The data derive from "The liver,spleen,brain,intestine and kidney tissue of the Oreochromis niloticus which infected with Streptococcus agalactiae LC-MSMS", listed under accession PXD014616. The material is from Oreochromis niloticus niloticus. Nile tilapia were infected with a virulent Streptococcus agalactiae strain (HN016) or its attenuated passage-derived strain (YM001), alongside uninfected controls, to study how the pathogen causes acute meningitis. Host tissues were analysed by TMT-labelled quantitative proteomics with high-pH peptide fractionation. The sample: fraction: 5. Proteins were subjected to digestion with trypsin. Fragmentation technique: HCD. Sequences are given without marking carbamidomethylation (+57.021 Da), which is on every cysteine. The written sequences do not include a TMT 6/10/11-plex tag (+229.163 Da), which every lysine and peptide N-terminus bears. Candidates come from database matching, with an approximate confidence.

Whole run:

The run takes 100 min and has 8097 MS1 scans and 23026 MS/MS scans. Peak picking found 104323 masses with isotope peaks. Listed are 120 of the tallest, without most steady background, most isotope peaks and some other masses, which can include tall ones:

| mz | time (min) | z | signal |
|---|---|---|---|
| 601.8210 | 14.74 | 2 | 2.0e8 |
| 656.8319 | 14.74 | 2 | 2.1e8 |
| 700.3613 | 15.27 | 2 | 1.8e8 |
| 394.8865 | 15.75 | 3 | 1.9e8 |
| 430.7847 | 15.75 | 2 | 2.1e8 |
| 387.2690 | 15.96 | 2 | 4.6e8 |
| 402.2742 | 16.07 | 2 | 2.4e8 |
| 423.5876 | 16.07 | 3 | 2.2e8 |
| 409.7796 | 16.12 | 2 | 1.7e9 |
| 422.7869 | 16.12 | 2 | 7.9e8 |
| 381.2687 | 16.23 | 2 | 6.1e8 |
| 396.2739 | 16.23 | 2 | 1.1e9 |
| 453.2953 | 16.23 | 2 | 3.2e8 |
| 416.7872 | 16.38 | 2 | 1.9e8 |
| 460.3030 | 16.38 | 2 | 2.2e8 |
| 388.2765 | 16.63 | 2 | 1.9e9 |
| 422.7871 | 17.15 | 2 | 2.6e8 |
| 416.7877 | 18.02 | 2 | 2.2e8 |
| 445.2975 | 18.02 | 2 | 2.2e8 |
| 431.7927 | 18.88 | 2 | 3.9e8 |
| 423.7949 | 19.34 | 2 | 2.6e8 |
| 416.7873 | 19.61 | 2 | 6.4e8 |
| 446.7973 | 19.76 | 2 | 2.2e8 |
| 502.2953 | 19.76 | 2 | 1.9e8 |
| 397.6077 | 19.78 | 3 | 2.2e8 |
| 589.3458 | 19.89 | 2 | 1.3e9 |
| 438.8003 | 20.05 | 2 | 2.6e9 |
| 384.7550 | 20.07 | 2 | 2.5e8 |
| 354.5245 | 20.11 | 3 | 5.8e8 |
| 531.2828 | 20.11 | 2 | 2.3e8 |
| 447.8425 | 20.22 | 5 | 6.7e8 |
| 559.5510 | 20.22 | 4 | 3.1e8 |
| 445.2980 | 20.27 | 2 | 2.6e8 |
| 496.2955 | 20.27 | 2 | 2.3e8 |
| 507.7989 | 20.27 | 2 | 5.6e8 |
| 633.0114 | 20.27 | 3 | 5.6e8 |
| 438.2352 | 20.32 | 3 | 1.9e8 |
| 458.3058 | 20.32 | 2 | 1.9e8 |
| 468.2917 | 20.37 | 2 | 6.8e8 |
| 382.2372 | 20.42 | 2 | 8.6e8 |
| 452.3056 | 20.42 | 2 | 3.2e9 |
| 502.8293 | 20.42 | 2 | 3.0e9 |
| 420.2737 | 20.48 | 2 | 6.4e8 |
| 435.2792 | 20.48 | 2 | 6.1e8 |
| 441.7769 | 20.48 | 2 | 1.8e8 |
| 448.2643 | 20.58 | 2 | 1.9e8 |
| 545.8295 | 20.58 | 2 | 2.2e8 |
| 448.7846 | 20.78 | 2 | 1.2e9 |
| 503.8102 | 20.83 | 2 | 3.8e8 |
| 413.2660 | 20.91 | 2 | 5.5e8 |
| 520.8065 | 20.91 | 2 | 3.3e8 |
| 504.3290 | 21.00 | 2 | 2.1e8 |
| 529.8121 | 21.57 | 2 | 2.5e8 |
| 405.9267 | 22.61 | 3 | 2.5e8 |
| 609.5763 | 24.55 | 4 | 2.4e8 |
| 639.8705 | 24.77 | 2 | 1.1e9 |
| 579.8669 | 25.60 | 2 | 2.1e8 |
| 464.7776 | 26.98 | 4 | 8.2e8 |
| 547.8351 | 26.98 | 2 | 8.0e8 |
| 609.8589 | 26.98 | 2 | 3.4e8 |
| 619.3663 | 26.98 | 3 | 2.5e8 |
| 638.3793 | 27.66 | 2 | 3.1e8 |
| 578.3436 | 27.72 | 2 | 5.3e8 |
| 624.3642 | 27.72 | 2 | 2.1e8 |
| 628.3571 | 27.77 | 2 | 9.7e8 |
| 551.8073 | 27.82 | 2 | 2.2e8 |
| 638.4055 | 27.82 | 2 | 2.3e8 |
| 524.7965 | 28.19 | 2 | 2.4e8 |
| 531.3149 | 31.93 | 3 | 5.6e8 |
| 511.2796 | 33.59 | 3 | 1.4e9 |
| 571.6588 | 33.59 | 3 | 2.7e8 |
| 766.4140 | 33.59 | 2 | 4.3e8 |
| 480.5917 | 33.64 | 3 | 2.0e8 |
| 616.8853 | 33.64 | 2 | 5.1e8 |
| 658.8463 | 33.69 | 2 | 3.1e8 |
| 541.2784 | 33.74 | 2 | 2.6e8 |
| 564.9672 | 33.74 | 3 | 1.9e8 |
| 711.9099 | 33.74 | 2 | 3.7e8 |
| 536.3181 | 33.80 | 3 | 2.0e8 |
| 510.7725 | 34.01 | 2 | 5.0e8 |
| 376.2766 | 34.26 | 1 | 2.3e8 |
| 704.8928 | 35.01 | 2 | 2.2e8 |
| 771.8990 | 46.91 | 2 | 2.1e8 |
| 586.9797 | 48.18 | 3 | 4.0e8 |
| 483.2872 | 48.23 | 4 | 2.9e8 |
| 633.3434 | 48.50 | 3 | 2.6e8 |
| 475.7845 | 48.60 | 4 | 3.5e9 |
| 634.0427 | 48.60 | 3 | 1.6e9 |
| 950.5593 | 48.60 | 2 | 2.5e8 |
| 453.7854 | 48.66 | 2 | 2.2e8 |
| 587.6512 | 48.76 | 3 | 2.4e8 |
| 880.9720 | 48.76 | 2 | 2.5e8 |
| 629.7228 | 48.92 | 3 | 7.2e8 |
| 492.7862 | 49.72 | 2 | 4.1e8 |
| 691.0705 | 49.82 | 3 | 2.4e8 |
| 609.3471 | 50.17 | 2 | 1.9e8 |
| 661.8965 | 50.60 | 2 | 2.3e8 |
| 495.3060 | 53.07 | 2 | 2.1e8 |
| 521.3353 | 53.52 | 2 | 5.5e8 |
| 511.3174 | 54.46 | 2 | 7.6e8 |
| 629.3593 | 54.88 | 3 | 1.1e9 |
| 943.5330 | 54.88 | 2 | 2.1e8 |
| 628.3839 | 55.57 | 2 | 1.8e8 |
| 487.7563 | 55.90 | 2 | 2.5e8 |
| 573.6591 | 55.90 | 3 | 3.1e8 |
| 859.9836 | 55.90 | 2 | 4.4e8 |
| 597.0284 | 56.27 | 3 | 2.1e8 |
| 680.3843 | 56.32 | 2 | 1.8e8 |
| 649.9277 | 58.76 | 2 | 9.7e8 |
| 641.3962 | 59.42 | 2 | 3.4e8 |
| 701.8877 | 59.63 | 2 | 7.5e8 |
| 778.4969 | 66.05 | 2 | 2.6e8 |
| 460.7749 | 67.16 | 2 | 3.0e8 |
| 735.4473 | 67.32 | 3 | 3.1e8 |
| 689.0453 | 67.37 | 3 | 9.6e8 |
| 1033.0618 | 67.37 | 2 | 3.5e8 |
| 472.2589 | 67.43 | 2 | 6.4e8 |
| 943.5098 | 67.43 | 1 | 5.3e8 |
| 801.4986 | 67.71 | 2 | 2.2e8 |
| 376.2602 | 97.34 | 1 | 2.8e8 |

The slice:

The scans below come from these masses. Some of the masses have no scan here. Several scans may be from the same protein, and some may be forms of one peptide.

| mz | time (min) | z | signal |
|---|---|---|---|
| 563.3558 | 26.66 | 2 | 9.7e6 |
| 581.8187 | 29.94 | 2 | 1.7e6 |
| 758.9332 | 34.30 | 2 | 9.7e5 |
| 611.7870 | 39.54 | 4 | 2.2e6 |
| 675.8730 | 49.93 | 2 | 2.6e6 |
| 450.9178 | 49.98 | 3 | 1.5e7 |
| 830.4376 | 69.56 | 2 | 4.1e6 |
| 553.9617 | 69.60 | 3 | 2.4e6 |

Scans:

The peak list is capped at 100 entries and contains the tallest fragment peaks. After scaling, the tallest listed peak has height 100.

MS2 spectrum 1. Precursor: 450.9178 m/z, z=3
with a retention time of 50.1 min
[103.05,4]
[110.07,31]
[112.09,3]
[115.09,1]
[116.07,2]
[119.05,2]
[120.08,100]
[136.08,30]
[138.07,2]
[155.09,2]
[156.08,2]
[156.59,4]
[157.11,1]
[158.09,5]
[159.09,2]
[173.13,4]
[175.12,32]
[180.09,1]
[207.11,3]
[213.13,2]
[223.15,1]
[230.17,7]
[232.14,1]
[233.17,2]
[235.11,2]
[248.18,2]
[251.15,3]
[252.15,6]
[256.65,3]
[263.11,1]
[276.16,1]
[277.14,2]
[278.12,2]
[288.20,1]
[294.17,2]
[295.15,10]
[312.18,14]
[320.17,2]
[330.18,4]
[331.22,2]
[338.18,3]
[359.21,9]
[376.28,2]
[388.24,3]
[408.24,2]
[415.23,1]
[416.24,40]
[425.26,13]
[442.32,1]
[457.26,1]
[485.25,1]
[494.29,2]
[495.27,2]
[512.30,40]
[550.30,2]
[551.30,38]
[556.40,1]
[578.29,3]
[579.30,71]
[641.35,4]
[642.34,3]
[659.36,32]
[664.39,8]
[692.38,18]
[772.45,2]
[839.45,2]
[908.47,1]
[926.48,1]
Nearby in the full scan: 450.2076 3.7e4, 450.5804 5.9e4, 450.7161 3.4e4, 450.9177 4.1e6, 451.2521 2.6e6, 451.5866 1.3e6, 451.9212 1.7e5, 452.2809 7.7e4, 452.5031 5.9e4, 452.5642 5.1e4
Match: EGYIFSLHR [99%]
Protein: Fetuin B (LOC100712571, A0A669DJG3)
Annotation:
175.12: y1
312.18: y2
156.59: y2++
425.26: y3
213.13: y3++
512.30: y4
256.65: y4++
659.36: y5
330.18: y5++
772.45: y6
359.21: b1
416.24: b2
579.30: b3
692.38: b4
839.45: b5
926.48: b6
157.11: y1-H2O
158.09: y1-NH3
294.17: y2-H2O
295.15: y2-NH3
408.24: y3-NH3
494.29: y4-H2O
495.27: y4-NH3
641.35: y5-H2O
642.34: y5-NH3
908.47: b6-H2O
331.22: a1
388.24: a2
551.30: a3
664.39: a4
207.11: FS-CO internal
223.15: LH-CO internal
235.11: FS internal
251.15: LH internal
320.17: SLH-H2O internal
338.18: SLH internal
485.25: FSLH internal
110.07: immonium H
112.09: immonium R-NH3
120.08: immonium F
136.08: immonium Y
230.17: tag ion

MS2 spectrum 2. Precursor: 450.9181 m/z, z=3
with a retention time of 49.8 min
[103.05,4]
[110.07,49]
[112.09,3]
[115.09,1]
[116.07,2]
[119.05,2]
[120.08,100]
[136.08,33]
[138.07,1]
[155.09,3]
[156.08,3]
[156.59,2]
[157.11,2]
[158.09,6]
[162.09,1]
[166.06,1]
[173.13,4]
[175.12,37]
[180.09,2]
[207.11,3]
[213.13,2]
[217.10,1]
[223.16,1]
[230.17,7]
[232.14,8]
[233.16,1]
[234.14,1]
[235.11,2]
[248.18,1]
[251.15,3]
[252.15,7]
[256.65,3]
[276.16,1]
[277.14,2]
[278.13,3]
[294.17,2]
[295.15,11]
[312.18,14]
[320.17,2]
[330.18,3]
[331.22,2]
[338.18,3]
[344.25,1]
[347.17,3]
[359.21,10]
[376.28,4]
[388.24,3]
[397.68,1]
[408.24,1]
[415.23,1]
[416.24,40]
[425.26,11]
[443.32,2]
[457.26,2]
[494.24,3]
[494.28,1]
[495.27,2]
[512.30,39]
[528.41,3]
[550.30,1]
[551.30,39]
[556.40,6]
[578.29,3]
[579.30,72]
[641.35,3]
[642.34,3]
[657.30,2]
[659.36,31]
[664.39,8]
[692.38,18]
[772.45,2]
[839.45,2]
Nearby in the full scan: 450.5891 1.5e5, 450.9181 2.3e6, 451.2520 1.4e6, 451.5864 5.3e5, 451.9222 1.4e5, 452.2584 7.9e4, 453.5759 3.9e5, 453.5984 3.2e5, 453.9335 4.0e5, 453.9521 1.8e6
The same precursor as scan 1 and at about the same time. The peaks in common include that scan's y2++, y3, y3++, y4, y4++, y5, y5++ and y6.
Match: EGYIFSLHR [99%]
Protein: Fetuin B (LOC100712571, A0A669DJG3)
Annotation:
175.12: y1
312.18: y2
156.59: y2++
425.26: y3
213.13: y3++
512.30: y4
256.65: y4++
659.36: y5
330.18: y5++
772.45: y6
359.21: b1
416.24: b2
579.30: b3
692.38: b4
839.45: b5
157.11: y1-H2O
158.09: y1-NH3
294.17: y2-H2O
295.15: y2-NH3
408.24: y3-NH3
494.28: y4-H2O
495.27: y4-NH3
641.35: y5-H2O
642.34: y5-NH3
331.22: a1
388.24: a2
551.30: a3
664.39: a4
207.11: FS-CO internal
217.10: FS-H2O internal
223.16: LH-CO internal
235.11: FS internal
251.15: LH internal
320.17: SLH-H2O internal
338.18: SLH internal
110.07: immonium H
112.09: immonium R-NH3
120.08: immonium F
136.08: immonium Y
230.17: tag ion

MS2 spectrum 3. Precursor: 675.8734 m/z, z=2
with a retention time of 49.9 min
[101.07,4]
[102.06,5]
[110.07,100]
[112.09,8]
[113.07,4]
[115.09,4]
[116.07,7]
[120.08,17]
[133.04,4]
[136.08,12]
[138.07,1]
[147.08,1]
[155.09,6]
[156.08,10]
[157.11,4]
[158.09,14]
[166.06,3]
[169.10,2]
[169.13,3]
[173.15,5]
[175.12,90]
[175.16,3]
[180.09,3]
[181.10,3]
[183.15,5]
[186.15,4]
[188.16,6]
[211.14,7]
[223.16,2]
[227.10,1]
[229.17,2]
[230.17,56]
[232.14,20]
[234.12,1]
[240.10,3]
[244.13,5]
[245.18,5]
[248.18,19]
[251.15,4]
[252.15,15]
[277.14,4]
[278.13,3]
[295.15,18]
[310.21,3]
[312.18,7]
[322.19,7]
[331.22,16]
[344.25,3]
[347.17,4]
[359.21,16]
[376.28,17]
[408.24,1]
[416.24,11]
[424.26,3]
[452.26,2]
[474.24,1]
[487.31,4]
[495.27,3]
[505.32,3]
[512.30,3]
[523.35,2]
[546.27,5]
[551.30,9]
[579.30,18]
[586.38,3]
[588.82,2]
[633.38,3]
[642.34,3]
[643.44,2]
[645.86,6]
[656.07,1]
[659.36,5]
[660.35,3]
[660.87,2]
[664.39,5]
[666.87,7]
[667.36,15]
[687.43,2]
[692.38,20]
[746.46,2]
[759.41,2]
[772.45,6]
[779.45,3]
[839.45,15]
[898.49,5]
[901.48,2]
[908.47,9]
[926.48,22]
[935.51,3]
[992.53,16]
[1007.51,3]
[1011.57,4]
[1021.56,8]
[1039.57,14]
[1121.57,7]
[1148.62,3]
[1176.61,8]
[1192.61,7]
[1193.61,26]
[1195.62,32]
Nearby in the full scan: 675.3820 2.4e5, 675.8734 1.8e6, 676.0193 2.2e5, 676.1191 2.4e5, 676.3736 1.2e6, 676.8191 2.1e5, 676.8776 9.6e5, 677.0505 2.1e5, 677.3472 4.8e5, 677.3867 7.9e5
The same neutral mass as scan 2, in a different charge state and at about the same time. The peaks in common include scan 2's b3, b4, b5, y1, y2, y4, y5 and y6.
Match: EGYIFSLHR [99%]
Protein: Fetuin B (LOC100712571, A0A669DJG3)
Annotation:
175.12: y1
312.18: y2
512.30: y4
659.36: y5
772.45: y6
935.51: y7
992.53: y8
359.21: b1
416.24: b2
579.30: b3
692.38: b4
839.45: b5
926.48: b6
1039.57: b7
588.82: b8++
157.11: y1-H2O
158.09: y1-NH3
295.15: y2-NH3
408.24: y3-NH3
495.27: y4-NH3
642.34: y5-NH3
908.47: b6-H2O
1021.56: b7-H2O
331.22: a1
551.30: a3
664.39: a4
898.49: a6
1011.57: a7
666.87: parent-H2O++
667.36: parent-NH3++
223.16: LH-CO internal
251.15: LH internal
102.06: immonium E
110.07: immonium H
112.09: immonium R-NH3
120.08: immonium F
136.08: immonium Y
230.17: tag ion

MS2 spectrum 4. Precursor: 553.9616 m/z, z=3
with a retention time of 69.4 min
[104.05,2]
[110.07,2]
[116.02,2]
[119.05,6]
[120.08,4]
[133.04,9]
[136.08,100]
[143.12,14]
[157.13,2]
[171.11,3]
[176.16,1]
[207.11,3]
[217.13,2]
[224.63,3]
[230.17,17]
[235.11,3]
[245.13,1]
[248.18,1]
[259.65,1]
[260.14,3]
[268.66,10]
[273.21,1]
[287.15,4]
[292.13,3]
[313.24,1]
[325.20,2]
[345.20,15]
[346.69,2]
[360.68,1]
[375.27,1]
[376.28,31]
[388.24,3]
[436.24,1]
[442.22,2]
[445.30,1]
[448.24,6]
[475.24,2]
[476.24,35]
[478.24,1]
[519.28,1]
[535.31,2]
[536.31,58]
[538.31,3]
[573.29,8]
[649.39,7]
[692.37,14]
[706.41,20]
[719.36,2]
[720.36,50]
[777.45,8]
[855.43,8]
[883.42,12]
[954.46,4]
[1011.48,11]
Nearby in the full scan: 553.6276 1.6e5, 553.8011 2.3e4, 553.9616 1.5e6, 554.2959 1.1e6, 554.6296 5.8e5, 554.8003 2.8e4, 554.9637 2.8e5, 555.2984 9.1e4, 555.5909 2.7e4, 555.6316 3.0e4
Match: DMPFYAGLCK [99%]
Protein: Nucleoside diphosphate kinase B (LOC100697135, I3JS34)
Annotation:
376.28: y1
536.31: y2
268.66: y2++
649.39: y3
325.20: y3++
706.41: y4
777.45: y5
345.20: b1
476.24: b2
573.29: b3
720.36: b4
883.42: b5
954.46: b6
1011.48: b7
519.28: y2-NH3
260.14: y2-NH3++
448.24: a2
692.37: a4
855.43: a5
143.12: GL-CO internal
171.11: GL internal
207.11: YA-CO internal
217.13: PF-CO internal
235.11: YA internal
245.13: PF internal
292.13: YAG internal
104.05: immonium M
120.08: immonium F
133.04: immonium C(cam)
136.08: immonium Y
230.17: tag ion

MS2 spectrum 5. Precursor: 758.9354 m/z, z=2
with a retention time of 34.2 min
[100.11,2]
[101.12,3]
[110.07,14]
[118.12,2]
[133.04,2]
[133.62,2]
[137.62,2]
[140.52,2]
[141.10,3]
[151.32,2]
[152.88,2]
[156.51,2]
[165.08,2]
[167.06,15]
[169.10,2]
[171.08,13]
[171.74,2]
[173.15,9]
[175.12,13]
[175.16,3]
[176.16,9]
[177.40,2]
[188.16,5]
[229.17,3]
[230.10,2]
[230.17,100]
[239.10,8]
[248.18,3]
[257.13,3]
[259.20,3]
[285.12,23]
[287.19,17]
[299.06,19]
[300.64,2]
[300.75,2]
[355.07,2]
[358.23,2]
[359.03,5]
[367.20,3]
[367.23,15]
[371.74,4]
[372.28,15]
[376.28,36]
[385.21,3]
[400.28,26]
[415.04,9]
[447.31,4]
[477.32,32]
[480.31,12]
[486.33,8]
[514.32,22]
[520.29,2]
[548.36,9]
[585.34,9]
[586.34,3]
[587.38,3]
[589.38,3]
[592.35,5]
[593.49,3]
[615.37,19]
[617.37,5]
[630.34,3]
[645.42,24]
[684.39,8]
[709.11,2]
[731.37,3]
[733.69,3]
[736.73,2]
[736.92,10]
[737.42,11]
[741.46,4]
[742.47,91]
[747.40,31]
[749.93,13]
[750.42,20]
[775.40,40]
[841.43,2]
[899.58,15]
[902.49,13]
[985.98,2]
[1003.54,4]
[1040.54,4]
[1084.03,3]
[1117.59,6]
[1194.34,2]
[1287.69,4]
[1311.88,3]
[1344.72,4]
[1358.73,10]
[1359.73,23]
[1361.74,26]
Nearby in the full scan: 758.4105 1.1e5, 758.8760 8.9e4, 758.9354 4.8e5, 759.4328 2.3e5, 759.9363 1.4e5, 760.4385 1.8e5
Match: GLNTCPPATK [99%]
Protein: Methionine--tRNA ligase, cytoplasmic (MARS1, A0A669BC95)
Annotation:
376.28: y1
477.32: y2
548.36: y3
645.42: y4
742.47: y5
371.74: y5++
902.49: y6
1003.54: y7
1117.59: y8
287.19: b1
400.28: b2
514.32: b3
615.37: b4
775.40: b5
1040.54: b8
259.20: a1
372.28: a2
486.33: a3
587.38: a4
747.40: a5
749.93: parent-H2O++
750.42: parent-NH3++
141.10: PA-CO internal
169.10: PA internal
367.20: PPAT internal
133.04: immonium C(cam)
230.17: tag ion

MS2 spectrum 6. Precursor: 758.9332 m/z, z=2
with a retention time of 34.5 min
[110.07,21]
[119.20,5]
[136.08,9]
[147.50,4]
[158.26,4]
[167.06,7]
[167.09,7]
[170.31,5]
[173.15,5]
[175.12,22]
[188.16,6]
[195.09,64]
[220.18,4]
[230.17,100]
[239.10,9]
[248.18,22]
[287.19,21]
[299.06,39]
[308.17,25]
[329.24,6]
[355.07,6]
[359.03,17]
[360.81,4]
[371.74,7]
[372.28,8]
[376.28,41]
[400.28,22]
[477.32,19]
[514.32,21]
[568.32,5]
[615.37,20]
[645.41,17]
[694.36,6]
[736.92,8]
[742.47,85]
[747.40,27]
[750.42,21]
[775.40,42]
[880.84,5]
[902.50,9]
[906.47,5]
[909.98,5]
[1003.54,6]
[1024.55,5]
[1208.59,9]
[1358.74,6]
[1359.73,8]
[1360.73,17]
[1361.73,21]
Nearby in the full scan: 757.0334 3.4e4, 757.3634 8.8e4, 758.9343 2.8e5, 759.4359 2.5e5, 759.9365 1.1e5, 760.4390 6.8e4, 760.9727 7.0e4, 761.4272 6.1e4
The same precursor as scan 5 and at about the same time. Recurring here: that scan's b5, y1, y2, y4, y5, y5++, y6 and y7.
Match: GLNTCPPATK [99%]
Protein: Methionine--tRNA ligase, cytoplasmic (MARS1, A0A669BC95)
Annotation:
376.28: y1
477.32: y2
645.41: y4
742.47: y5
371.74: y5++
902.50: y6
1003.54: y7
287.19: b1
400.28: b2
514.32: b3
615.37: b4
775.40: b5
372.28: a2
747.40: a5
750.42: parent-NH3++
230.17: tag ion

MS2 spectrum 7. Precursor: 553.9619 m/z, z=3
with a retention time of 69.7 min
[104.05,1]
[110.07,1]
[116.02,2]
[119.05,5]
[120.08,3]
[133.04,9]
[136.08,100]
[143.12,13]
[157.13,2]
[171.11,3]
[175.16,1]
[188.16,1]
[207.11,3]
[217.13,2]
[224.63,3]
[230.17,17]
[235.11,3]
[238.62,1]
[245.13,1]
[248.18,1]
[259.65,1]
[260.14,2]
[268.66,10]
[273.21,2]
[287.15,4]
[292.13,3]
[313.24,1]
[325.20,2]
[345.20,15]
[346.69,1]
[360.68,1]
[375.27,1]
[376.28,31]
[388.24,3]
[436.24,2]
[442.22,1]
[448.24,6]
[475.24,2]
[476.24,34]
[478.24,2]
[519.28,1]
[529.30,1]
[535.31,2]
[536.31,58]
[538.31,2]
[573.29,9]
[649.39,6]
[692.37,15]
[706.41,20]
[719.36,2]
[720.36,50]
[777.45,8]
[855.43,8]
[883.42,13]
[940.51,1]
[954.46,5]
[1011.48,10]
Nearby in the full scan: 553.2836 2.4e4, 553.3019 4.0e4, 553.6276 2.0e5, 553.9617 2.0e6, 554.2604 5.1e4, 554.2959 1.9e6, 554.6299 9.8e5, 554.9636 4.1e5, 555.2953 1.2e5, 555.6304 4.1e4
The same precursor as scan 4 and at about the same time. Recurring here: that scan's b7, y1, y2, y2++, y3, y3++, y4 and y5.
Match: DMPFYAGLCK [99%]
Protein: Nucleoside diphosphate kinase B (LOC100697135, I3JS34)
Annotation:
376.28: y1
536.31: y2
268.66: y2++
649.39: y3
325.20: y3++
706.41: y4
777.45: y5
940.51: y6
345.20: b1
476.24: b2
573.29: b3
720.36: b4
883.42: b5
954.46: b6
1011.48: b7
519.28: y2-NH3
260.14: y2-NH3++
448.24: a2
692.37: a4
855.43: a5
143.12: GL-CO internal
171.11: GL internal
207.11: YA-CO internal
217.13: PF-CO internal
235.11: YA internal
245.13: PF internal
292.13: YAG internal
104.05: immonium M
120.08: immonium F
133.04: immonium C(cam)
136.08: immonium Y
230.17: tag ion

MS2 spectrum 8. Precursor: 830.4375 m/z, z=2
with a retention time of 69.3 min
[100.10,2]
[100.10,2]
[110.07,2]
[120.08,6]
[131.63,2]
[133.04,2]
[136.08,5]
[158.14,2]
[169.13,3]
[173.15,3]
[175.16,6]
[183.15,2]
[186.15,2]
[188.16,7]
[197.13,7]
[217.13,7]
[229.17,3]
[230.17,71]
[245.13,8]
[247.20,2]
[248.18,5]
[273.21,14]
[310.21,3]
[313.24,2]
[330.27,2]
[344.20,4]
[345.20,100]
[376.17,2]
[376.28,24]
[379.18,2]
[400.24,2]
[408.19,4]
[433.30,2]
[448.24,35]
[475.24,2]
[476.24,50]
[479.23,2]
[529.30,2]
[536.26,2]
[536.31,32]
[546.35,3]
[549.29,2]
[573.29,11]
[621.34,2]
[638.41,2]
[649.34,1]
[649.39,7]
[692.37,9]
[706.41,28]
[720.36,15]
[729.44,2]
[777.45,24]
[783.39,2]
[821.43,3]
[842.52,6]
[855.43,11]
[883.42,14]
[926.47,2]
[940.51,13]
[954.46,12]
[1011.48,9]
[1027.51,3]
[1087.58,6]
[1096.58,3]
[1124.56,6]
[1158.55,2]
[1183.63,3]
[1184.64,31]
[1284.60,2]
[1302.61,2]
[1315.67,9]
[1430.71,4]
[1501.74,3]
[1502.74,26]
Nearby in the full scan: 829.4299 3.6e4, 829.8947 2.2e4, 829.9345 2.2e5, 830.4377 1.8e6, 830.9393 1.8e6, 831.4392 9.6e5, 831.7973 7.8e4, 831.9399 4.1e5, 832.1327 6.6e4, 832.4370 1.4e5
The same neutral mass as scan 4, in a different charge state and at about the same time. Shared peaks include that scan's b5, b6, b7, y1, y2, y3, y4 and y5.
Match: DMPFYAGLCK [99%]
Protein: Nucleoside diphosphate kinase B (LOC100697135, I3JS34)
Annotation:
376.28: y1
536.31: y2
649.39: y3
706.41: y4
777.45: y5
940.51: y6
1087.58: y7
1184.64: y8
1315.67: y9
345.20: b1
476.24: b2
573.29: b3
720.36: b4
883.42: b5
954.46: b6
1011.48: b7
1124.56: b8
1284.60: b9
448.24: a2
692.37: a4
855.43: a5
926.47: a6
1096.58: a8
821.43: parent-H2O++
217.13: PF-CO internal
245.13: PF internal
376.17: MPF internal
408.19: PFY internal
479.23: PFYA internal
649.34: PFYAGL internal
120.08: immonium F
133.04: immonium C(cam)
136.08: immonium Y
230.17: tag ion

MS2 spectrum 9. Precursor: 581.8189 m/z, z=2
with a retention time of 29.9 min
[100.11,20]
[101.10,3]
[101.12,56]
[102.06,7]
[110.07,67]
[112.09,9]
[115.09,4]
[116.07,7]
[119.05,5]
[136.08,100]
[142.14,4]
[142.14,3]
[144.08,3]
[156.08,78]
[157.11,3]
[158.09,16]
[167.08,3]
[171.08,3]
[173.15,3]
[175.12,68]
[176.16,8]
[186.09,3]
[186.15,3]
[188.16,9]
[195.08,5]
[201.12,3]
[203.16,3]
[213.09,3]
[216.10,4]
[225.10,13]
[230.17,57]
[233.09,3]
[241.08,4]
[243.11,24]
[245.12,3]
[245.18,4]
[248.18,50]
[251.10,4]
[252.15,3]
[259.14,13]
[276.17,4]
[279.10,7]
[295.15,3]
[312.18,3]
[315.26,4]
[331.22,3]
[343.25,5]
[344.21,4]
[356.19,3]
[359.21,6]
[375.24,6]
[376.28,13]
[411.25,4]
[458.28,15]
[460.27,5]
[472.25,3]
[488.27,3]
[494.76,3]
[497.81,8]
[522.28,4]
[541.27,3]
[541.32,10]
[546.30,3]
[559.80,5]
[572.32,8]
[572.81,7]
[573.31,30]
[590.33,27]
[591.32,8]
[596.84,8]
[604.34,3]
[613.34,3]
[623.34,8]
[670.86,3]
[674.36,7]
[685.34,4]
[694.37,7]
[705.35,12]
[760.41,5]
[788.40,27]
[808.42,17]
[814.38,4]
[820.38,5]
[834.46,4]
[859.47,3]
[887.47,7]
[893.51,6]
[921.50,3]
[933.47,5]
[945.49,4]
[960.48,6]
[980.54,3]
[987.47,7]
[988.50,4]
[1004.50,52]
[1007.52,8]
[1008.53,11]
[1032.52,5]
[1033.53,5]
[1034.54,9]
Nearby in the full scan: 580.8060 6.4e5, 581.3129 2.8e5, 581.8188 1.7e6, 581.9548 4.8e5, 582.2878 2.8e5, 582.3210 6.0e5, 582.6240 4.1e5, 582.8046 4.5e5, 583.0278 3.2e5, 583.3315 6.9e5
Match: LDDTNVTR [99%]
Protein: Keratin 18a, tandem duplicate 2 (LOC100692359, I3JRH4) (or a close relative)
Annotation:
175.12: y1
276.17: y2
375.24: y3
590.33: y5
705.35: y6
820.38: y7
343.25: b1
458.28: b2
573.31: b3
674.36: b4
788.40: b5
887.47: b6
157.11: y1-H2O
158.09: y1-NH3
259.14: y2-NH3
472.25: y4-NH3
315.26: a1
760.41: a5
859.47: a6
572.81: parent-H2O++
112.09: immonium R-NH3
230.17: tag ion

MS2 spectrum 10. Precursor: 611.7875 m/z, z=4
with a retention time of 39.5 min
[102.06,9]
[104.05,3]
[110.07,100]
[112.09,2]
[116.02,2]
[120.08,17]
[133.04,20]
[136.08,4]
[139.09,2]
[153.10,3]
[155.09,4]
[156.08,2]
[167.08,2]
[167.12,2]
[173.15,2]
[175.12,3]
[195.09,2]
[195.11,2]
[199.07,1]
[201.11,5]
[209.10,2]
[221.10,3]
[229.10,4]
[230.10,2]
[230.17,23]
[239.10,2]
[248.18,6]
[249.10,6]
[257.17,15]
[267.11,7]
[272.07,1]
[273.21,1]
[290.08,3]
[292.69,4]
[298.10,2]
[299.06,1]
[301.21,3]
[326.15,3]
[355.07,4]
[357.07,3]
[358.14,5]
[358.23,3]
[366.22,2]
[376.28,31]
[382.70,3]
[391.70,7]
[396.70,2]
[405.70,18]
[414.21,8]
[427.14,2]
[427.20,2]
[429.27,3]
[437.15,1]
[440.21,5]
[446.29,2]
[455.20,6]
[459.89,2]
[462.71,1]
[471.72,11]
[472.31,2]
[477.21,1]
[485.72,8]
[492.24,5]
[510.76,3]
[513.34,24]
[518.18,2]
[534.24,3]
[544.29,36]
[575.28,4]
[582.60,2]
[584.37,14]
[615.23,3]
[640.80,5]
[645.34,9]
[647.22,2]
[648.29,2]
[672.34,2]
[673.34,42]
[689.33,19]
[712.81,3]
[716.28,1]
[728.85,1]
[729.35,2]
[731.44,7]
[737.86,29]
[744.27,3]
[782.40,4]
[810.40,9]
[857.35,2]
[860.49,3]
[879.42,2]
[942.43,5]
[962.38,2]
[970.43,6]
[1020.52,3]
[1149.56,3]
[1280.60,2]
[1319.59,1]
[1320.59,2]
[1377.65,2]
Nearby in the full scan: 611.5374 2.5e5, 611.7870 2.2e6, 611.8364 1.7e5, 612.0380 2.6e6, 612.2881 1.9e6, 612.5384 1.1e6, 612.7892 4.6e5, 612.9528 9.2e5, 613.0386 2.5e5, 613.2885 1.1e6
Match: AGADEHCPPMECEFAHK [99%]
Protein: Fetuin B (LOC100712571, A0A669DJG3)
Annotation:
376.28: y1
513.34: y2
257.17: y2++
584.37: y3
292.69: y3++
731.44: y4
366.22: y4++
860.49: y5
1020.52: y6
510.76: y6++
1149.56: y7
575.28: y7++
1280.60: y8
640.80: y8++
1377.65: y9
689.33: y9++
459.89: y9+++
737.86: y10++
492.24: y10+++
301.21: b1
358.23: b2
429.27: b3
544.29: b4
673.34: b5
810.40: b6
405.70: b6++
970.43: b7
485.72: b7++
534.24: b8++
648.29: b10++
712.81: b11++
857.35: b13++
728.85: y10-H2O++
396.70: b6-H2O++
273.21: a1
645.34: a5
782.40: a6
942.43: a7
167.12: PP-CO internal
195.11: PP internal
201.11: PM-CO internal
209.10: AH internal
229.10: PM internal
249.10: EH-H2O internal
267.11: EH internal
272.07: EC-H2O internal
290.08: EC internal
298.10: HC internal
326.15: PPM internal
358.14: PME internal
427.14: EHC internal
437.15: CEF internal
455.20: PPME internal
518.18: PMEC internal
615.23: PPMEC internal
647.22: PMECE internal
744.27: PPMECE internal
102.06: immonium E
104.05: immonium M
110.07: immonium H
120.08: immonium F
133.04: immonium C(cam)
230.17: tag ion
729.35: y10-H2O++ 13C

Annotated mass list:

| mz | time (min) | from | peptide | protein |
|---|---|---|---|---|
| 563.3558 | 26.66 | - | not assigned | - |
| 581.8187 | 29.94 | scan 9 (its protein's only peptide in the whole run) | LDDTNVTR | Keratin 18a, tandem duplicate 2 (I3JRH4) (or a close relative) (rests on one peptide) |
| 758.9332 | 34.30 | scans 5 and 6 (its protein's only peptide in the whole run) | GLNTCPPATK | MARS1 (rests on one peptide) |
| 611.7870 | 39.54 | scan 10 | AGADEHCPPMECEFAHK | Fetuin B (A0A669DJG3) |
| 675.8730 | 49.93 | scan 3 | EGYIFSLHR | Fetuin B (A0A669DJG3) |
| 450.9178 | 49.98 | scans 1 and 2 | EGYIFSLHR | Fetuin B (A0A669DJG3) |
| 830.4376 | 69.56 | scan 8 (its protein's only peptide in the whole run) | DMPFYAGLCK | Nucleoside diphosphate kinase B (I3JS34) (rests on one peptide) |
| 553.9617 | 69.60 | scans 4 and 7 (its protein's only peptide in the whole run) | DMPFYAGLCK | Nucleoside diphosphate kinase B (I3JS34) (rests on one peptide) |

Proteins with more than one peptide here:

- Scans 1, 2, 3 and 10: 2 peptides of Fetuin B (LOC100712571, A0A669DJG3). These scans cover residues 55-63 and 214-230 of its 500 residues.